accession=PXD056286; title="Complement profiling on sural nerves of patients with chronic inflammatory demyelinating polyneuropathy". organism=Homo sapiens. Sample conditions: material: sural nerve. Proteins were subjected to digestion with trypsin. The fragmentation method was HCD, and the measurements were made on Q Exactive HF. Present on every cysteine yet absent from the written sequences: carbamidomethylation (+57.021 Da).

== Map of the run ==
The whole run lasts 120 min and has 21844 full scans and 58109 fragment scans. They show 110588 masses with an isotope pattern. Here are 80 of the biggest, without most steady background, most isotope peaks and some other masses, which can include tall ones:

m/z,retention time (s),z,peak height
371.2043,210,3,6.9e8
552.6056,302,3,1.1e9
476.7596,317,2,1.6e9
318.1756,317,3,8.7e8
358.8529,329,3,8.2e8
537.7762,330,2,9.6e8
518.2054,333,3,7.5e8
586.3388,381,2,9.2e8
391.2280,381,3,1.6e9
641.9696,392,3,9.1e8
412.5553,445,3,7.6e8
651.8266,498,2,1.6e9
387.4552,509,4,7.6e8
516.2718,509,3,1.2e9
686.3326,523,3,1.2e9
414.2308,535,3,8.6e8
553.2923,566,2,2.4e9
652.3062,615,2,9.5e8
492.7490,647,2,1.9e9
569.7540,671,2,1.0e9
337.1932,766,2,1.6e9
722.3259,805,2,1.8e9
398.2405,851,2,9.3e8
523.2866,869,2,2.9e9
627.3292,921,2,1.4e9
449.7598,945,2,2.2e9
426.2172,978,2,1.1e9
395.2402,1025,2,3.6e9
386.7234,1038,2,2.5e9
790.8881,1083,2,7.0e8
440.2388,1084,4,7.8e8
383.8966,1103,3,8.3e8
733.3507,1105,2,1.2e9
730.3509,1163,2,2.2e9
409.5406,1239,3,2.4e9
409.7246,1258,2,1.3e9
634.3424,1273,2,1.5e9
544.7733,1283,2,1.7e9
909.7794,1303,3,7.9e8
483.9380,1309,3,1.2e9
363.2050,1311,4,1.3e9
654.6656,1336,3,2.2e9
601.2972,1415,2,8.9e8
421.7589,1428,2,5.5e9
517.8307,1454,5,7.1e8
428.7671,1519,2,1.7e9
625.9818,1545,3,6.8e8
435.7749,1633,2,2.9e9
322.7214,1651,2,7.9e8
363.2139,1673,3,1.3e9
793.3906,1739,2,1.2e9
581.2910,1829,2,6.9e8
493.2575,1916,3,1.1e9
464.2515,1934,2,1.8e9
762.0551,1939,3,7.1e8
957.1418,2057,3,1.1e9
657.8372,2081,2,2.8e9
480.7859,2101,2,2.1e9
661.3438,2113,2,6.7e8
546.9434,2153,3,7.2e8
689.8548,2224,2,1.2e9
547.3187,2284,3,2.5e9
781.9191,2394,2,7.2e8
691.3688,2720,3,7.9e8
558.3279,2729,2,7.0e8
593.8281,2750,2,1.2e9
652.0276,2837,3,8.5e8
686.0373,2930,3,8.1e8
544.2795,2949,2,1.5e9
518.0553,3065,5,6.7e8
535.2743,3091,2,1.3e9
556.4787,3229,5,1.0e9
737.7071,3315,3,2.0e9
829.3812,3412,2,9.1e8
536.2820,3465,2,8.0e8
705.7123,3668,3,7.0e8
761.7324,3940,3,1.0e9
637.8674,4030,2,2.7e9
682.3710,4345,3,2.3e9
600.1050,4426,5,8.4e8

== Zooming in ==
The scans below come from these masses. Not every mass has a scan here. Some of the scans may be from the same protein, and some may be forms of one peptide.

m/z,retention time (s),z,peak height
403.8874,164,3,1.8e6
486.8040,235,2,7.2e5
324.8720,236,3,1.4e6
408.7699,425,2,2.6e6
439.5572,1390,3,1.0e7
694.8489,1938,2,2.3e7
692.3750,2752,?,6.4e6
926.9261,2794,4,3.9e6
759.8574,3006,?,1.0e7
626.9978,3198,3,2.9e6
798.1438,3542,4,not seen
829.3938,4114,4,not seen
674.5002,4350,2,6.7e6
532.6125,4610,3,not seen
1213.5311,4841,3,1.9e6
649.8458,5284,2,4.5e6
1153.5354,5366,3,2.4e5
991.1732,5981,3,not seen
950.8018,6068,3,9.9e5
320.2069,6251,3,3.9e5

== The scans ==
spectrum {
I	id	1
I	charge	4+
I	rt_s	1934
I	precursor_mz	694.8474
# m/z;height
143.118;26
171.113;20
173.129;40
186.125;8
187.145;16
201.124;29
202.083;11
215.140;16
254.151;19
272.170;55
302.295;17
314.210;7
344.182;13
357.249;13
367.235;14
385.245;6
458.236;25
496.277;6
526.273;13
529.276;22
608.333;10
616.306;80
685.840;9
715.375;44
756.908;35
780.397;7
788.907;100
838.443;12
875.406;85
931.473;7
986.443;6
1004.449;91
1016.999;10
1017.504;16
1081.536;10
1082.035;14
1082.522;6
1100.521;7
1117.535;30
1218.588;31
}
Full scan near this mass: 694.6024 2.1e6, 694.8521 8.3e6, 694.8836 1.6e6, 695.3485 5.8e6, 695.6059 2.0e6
Interpretation: SLLSNVEGDN(+0.98)AVPM(+15.99)QHNNRPTQPLK
ID confidence: 0.55
Competing matches: SLLSNVEGDN(+0.98)AVPMQHNNRP(+15.99)TQPLK (0.15); SLLSNVEGDN(+0.98)AVP(+15.99)MQHNNRPTQPLK (0.15)
Source protein: Carbonic anhydrase 1 (CA1, P00915), if the peptide is right
Assignments (top candidate): {"y3": 357.249, "y13++": 788.907, "y13+++": 526.273, "y14++": 838.443, "y16++": 931.473, "y18++": 1017.504, "y19++": 1082.035, "b2": 201.124, "b3": 314.210, "y13-CH4SO++": 756.908, "y13-NH3++": 780.397, "a2": 173.129}

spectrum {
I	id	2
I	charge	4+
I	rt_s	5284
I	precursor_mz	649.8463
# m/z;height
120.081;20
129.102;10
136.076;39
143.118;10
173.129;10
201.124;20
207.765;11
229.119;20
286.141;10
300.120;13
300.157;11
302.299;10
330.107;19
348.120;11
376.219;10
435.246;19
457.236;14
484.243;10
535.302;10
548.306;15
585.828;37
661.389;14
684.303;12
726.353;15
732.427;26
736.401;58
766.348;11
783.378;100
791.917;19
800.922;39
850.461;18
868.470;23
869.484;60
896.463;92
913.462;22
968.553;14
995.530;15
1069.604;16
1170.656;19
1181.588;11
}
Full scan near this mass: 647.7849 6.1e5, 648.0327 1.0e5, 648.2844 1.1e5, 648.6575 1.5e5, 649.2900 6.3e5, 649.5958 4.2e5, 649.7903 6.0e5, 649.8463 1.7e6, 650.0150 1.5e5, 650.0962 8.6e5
Interpretation: unidentified
Several fragments fit a peptide of similar m/z: VIHDNFGIVEGLMTTVHAITATQK, 4+, precursor 649.60. Ions: y3 376.219, y5 548.306, y6 661.389, b6 726.353, y7 732.427, b7 783.378, y8 869.484, b8 896.463, y9 968.553, b9 995.530, y10 1069.604, y11 1170.656, b11 1181.588

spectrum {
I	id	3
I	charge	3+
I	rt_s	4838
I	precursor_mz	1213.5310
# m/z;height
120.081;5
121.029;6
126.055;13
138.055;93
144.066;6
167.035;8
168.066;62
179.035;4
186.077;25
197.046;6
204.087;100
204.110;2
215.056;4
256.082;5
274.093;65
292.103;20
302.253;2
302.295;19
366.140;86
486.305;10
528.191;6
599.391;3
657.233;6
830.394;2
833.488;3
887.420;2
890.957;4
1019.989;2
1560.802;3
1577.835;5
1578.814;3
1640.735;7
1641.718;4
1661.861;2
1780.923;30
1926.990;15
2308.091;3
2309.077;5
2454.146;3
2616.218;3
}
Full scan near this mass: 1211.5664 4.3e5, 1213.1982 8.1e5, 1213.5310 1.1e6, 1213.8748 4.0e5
Interpretation: MIEN(+2059.73)GSLSFLPTLR via the M+1 peak
ID confidence: 0.90
Competing matches: none
Source protein: Biglycan (BGN, P21810)
Assignments: {"y4": 486.305, "y5": 599.391, "y7": 833.488, "ox HexNAc fragment": 138.055, "ox HexNAc fragment": 144.066, "ox HexNAc-2H2O": 168.066, "ox HexNAc-H2O": 186.077, "ox HexNAc": 204.087, "ox NeuAc-H2O": 274.093, "ox NeuAc": 292.103, "ox HexHexNAc": 366.140, "ox Hex2HexNAc": 528.191, "ox HexHexNAcNeuAc": 657.233, "Y1++": 890.957, "Y0": 1577.835, "Y1": 1780.923, "Y1+Fuc": 1926.990, "Y4": 2308.091, "F immonium": 120.081, "Y4 isotope": 2309.077}

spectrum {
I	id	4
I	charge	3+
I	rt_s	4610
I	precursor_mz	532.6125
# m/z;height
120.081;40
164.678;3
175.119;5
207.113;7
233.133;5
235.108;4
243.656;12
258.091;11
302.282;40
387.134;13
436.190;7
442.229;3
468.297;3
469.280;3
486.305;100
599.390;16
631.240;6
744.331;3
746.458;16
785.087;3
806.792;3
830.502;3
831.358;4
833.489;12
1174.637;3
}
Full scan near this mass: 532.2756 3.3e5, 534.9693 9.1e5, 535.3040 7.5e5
Interpretation: M(+15.99)IEN(+0.98)GSLSFLPTLR via the M+1 peak
ID confidence: 0.90
Competing matches: none
Source protein: Biglycan (BGN, P21810)
Assignments: {"y1": 175.119, "y4": 486.305, "y4++": 243.656, "y5": 599.390, "y6": 746.458, "y7": 833.489, "y4-H2O": 468.297, "y4-NH3": 469.280, "b6-H2O": 631.240, "b7-H2O": 744.331, "b8-H2O": 831.358, "a2": 233.133, "internal-SF-CO": 207.113, "internal-SF": 235.108, "F immonium": 120.081}

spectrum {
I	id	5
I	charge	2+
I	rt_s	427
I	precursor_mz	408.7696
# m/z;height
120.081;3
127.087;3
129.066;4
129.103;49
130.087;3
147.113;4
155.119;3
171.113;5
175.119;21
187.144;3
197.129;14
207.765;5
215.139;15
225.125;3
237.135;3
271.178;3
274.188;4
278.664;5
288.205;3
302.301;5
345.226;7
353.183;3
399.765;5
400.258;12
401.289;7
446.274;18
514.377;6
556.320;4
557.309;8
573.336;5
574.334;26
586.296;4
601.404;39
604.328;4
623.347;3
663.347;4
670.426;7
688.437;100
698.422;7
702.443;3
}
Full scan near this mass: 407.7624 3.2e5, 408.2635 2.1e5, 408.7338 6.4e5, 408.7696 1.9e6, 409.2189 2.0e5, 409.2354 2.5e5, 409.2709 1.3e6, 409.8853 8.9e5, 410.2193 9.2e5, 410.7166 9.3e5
Interpretation: KSSIIIR
ID confidence: 0.95
Competing matches: KSSLLLR (0.05)
Source protein: Plasminogen (PLG, P00747) (or a close relative)
Assignments (top candidate): {"y1": 175.119, "y2": 288.205, "y3": 401.289, "y4": 514.377, "y5": 601.404, "y6": 688.437, "y2-NH3": 271.178, "y6-H2O": 670.426, "precursor-H2O++": 399.765, "precursor-NH3++": 400.258}

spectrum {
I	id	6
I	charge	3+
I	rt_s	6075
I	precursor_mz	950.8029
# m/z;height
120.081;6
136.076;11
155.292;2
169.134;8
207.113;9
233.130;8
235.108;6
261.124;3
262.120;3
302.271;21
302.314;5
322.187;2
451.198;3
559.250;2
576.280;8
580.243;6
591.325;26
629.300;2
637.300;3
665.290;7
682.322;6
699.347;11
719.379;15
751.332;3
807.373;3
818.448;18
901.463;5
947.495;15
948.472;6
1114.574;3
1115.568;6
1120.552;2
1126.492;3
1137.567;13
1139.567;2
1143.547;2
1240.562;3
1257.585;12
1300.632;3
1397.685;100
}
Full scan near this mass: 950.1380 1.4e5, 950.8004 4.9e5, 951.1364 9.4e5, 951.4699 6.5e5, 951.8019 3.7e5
Interpretation: AYYNGISLFNNPVPYW(+3.99)EVQPATFR
ID confidence: 0.90
Competing matches: none
Source protein: Biglycan (BGN, P21810)
Assignments: {"y2": 322.187, "y5": 591.325, "y6": 719.379, "y7": 818.448, "y8": 947.495, "y9": 1137.567, "y10": 1300.632, "y11": 1397.685, "y11++": 699.347, "b2": 235.108, "b6": 682.322, "b10": 1143.547, "b11": 1257.585, "y9-NH3": 1120.552, "b6-NH3": 665.290, "b11-NH3": 1240.562, "a2": 207.113, "internal-PY-CO": 233.130, "internal-PY": 261.124, "internal-FN": 262.120, "internal-PYW(+3.99)": 451.198, "internal-PYW(+3.99)E": 580.243, "F immonium": 120.081, "Y immonium": 136.076}

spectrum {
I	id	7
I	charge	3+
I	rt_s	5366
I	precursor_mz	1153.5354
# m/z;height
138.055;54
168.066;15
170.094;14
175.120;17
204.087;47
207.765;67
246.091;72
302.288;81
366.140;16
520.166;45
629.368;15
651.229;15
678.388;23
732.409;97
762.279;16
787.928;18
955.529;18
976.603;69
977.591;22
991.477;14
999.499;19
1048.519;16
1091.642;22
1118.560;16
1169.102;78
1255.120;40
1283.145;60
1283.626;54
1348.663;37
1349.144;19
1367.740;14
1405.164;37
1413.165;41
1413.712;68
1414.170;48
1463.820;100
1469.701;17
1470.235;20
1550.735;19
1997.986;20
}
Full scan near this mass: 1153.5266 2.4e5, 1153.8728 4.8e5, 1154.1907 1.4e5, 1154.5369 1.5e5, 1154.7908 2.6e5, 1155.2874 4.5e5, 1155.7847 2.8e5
Interpretation: NMNCIEMGGN(+0.98)PLENSGFEPGAFDGLKLNYLR
ID confidence: 0.50
Competing matches: NMNCIEMGGNPLENSGFEPGAFDGLKLNYLR via the M+1 peak (0.35)
Source protein: Biglycan (BGN, P21810)
Assignments (top candidate): {"y1": 175.120, "y5": 678.388, "y8": 976.603, "y9": 1091.642, "y13": 1463.820, "y13++": 732.409, "y18": 1997.986, "y18++": 999.499, "y21++": 1169.102, "y23++": 1255.120, "y24++": 1283.626, "y25++": 1349.144, "y27++": 1470.235, "b2": 246.091, "b4": 520.166, "b6": 762.279, "y14-H2O++": 787.928, "y26-NH3++": 1405.164}

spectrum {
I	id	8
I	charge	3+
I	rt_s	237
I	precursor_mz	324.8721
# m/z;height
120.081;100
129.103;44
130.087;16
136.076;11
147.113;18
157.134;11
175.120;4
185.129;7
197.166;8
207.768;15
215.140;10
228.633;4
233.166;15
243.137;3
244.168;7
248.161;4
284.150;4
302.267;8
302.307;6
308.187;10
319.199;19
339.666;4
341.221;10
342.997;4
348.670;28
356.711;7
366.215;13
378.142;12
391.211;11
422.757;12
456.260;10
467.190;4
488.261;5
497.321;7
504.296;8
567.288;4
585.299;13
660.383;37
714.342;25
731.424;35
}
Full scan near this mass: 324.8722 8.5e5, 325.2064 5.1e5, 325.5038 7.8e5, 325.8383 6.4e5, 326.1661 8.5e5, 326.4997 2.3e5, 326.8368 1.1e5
Interpretation: KLAYRPPK
ID confidence: 0.99
Competing matches: none
Source protein: Cytochrome c1, heme protein, mitochondrial (CYC1, P08574)
Assignments: {"y1": 147.113, "y2": 244.168, "y3": 341.221, "y4": 497.321, "y5": 660.383, "y6": 731.424, "y6++": 366.215, "y7++": 422.757, "y1-H2O": 129.103, "y1-NH3": 130.087, "b5-NH3++": 308.187, "b6-NH3++": 356.711, "precursor-NH3+++": 319.199, "internal-AYR": 391.211, "internal-AYRP": 488.261, "internal-LAYR": 504.296, "Y immonium": 136.076}

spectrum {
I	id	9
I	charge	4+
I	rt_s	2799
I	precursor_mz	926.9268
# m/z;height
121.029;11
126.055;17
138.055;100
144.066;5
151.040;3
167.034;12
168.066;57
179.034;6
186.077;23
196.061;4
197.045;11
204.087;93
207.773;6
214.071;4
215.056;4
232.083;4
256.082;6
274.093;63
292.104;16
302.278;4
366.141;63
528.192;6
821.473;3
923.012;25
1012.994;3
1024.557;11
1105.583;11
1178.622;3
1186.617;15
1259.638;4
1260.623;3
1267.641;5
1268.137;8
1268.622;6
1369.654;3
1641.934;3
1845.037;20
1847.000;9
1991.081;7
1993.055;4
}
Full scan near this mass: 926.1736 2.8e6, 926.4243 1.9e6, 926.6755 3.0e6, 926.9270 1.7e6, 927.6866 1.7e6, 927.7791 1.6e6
Interpretation: unidentified

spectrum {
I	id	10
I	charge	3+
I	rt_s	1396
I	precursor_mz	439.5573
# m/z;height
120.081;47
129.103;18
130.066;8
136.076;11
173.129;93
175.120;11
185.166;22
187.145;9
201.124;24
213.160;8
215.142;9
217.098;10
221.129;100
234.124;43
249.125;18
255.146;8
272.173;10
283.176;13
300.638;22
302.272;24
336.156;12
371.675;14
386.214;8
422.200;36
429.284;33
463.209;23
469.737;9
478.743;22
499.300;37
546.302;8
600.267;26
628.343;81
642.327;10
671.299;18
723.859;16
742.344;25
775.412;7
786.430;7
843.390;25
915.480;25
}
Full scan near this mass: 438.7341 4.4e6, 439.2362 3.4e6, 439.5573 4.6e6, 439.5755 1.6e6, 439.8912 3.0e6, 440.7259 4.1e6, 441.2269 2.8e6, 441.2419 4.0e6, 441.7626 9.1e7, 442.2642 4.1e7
Interpretation: NFVLTAAHCAGR
ID confidence: 0.99
Competing matches: none
Source protein: Chymase (CMA1, P23946)
Assignments: {"y1": 175.120, "y4": 463.209, "y5": 600.267, "y5++": 300.638, "y6": 671.299, "y6++": 336.156, "y7": 742.344, "y7++": 371.675, "y8": 843.390, "y8++": 422.200, "y9++": 478.743, "y9-H2O++": 469.737, "b6-H2O": 628.343, "a2": 234.124, "internal-VL-CO": 185.166, "internal-VL": 213.160, "F immonium": 120.081}

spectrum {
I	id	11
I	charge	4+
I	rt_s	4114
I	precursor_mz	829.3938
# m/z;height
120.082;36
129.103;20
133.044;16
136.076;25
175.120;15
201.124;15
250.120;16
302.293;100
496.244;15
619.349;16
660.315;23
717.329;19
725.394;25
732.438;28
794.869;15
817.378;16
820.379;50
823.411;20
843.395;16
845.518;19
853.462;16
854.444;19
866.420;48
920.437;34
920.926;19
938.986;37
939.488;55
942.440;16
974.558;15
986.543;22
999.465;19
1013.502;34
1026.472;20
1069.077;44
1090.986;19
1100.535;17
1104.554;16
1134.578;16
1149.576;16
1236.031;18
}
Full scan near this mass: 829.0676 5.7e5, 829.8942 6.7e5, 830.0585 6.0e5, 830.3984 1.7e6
Interpretation: GYRGPEGPQGPP(+15.99)GHQGPPGPDECEILDIIMK
ID confidence: 0.35
Competing matches: none
Source protein: Collagen alpha-1(VI) chain (COL6A1, P12109), if the peptide is right
Assignments: {"y5": 619.349, "y6": 732.438, "y7": 845.518, "y8": 974.558, "y9": 1134.578, "b6": 660.315, "b7": 717.329, "b9": 942.440, "b10": 999.465, "b16++": 794.869, "b17++": 843.395, "b19++": 920.437, "b21++": 1026.472, "b22++": 1090.986, "y1-H2O": 129.103, "C(cam) immonium": 133.044, "Y immonium": 136.076}

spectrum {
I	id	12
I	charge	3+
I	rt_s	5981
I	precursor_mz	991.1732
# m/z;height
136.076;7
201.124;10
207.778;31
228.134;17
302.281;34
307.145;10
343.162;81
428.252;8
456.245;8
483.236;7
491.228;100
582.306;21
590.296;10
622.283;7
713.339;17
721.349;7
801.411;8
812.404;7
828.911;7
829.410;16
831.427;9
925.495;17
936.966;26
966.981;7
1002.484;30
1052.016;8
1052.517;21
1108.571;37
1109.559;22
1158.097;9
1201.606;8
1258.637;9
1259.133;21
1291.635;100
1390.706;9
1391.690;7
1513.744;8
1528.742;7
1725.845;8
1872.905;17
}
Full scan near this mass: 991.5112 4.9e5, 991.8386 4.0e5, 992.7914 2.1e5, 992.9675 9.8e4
Interpretation: LNDLNSVLVMPTFHVPFTDLQVPSCK
ID confidence: 0.99
Competing matches: none
Source protein: Apolipoprotein B-100 (APOB, P04114)
Assignments: {"y2": 307.145, "y4": 491.228, "y5": 590.296, "y7": 831.427, "y11": 1291.635, "y12": 1390.706, "y16": 1872.905, "y16++": 936.966, "y17++": 1002.484, "y18++": 1052.016, "y19++": 1108.571, "y20++": 1158.097, "y21++": 1201.606, "y22++": 1258.637, "b2": 228.134, "b3": 343.162, "b4": 456.245, "y14-H2O++": 828.911, "y14-NH3++": 829.410, "a4": 428.252, "internal-PTFH": 483.236, "internal-PTFHV": 582.306, "y22++ isotope": 1259.133}

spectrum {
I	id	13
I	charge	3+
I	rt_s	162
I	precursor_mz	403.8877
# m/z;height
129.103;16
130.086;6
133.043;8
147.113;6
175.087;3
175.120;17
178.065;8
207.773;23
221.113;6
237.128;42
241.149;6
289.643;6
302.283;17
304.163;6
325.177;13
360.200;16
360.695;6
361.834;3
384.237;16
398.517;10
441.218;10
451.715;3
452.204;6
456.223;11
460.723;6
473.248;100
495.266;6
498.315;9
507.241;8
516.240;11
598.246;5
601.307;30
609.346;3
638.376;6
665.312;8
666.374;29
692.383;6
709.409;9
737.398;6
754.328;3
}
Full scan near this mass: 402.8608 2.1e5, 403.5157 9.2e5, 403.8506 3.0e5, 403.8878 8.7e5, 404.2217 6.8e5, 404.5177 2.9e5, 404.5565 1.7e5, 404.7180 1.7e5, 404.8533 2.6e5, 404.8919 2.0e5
Interpretation: GRLGPQGAP(+15.99)GQR
ID confidence: 0.75
Competing matches: none
Source protein: Collagen alpha-2(V) chain (COL5A2, P05997), if the peptide is right
Assignments: {"y1": 175.120, "y3": 360.200, "y4": 473.248, "y4++": 237.128, "y6": 601.307, "b4": 384.237, "b5++": 241.149, "b6": 609.346, "b7": 666.374, "y4-NH3": 456.223, "b7-NH3++": 325.177, "b8-NH3++": 360.695, "a7": 638.376}

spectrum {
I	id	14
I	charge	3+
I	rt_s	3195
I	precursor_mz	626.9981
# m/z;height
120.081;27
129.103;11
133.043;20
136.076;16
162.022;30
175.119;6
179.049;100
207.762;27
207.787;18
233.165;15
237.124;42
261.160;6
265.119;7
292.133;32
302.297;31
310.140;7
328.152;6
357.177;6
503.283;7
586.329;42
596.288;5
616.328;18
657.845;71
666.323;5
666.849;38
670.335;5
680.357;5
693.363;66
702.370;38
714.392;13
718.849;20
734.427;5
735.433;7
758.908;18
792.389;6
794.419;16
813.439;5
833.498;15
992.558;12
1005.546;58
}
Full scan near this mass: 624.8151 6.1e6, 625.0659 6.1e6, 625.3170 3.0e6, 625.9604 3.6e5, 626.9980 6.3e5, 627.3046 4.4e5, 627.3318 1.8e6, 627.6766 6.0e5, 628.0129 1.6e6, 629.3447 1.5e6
Interpretation: LVHRDIVGDPETALALC
ID confidence: 0.99
Competing matches: none
Source protein: Isoform 2C2A of Collagen alpha-2(VI) chain (COL6A2, P12110-2)
Assignments: {"y1": 179.049, "y2": 292.133, "b6": 734.427, "b7": 833.498, "b9": 1005.546, "b9++": 503.283, "b11++": 616.328, "b12++": 666.849, "b13++": 702.370, "b14++": 758.908, "b15++": 794.419, "b12-H2O++": 657.845, "b13-H2O++": 693.363, "internal-PET-H2O": 310.140, "internal-PET": 328.152, "C(cam) immonium": 133.043}

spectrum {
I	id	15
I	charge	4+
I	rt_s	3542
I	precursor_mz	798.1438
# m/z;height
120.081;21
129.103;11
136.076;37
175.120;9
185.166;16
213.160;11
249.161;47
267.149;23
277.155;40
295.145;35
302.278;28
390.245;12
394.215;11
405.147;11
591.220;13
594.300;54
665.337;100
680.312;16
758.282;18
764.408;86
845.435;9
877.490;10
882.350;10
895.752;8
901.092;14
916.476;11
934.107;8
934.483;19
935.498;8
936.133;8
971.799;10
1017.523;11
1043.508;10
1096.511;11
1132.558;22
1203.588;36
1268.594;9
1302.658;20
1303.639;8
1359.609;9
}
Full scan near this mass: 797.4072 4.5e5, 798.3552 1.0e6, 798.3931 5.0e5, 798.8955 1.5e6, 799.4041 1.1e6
Interpretation: YLIVVTDGHP(+15.99)LEGYKEPCGGLEDAVNEAK
ID confidence: 0.35
Competing matches: none
Source protein: Collagen alpha-1(VI) chain (COL6A1, P12109), if the peptide is right
Assignments: {"y13": 1359.609, "y13++": 680.312, "y20++": 1096.511, "y25+++": 901.092, "y26+++": 934.107, "y27+++": 971.799, "b2": 277.155, "b3": 390.245, "y1-H2O": 129.103, "a2": 249.161, "Y immonium": 136.076}

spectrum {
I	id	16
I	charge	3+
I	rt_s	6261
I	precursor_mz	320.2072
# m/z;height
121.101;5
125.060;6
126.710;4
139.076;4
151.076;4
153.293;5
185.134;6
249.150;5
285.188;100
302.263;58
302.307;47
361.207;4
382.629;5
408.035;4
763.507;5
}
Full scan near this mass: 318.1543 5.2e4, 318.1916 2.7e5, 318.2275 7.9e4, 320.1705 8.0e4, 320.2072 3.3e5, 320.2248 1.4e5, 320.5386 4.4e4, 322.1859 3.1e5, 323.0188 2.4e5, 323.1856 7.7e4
Interpretation: unknown

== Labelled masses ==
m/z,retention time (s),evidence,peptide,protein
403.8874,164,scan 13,GRLGPQGAP(+15.99)GQR (uncertain),"COL5A2, if the peptide is right"
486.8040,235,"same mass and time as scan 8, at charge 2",KLAYRPPK,CYC1
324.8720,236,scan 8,KLAYRPPK,CYC1
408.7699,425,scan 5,KSSIIIR,PLG (or a close relative)
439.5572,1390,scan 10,NFVLTAAHCAGR,CMA1
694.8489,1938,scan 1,SLLSNVEGDN(+0.98)AVPM(+15.99)QHNNRPTQPLK (uncertain),"CA1, if the peptide is right"
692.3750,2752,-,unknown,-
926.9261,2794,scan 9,unknown,-
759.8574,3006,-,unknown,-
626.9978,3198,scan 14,LVHRDIVGDPETALALC,COL6A2
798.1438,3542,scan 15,YLIVVTDGHP(+15.99)LEGYKEPCGGLEDAVNEAK (only a guess),"COL6A1, if the peptide is right"
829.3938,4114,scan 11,GYRGPEGPQGPP(+15.99)GHQGPPGPDECEILDIIMK (only a guess),"COL6A1, if the peptide is right"
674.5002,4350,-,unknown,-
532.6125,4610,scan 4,M(+15.99)IEN(+0.98)GSLSFLPTLR via the M+1 peak,BGN
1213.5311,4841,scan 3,MIEN(+2059.73)GSLSFLPTLR via the M+1 peak,BGN
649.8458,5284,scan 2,unknown,-
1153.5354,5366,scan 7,NMNCIEMGGN(+0.98)PLENSGFEPGAFDGLKLNYLR (uncertain),BGN
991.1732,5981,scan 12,LNDLNSVLVMPTFHVPFTDLQVPSCK,APOB
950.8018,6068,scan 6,AYYNGISLFNNPVPYW(+3.99)EVQPATFR,BGN
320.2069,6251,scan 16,unknown,-

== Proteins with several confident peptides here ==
- Scans 3, 4, 6 and 7: 3 peptides of Biglycan (BGN, P21810). These scans cover residues 184-214, 267-280 and 330-353 of its 368 residues.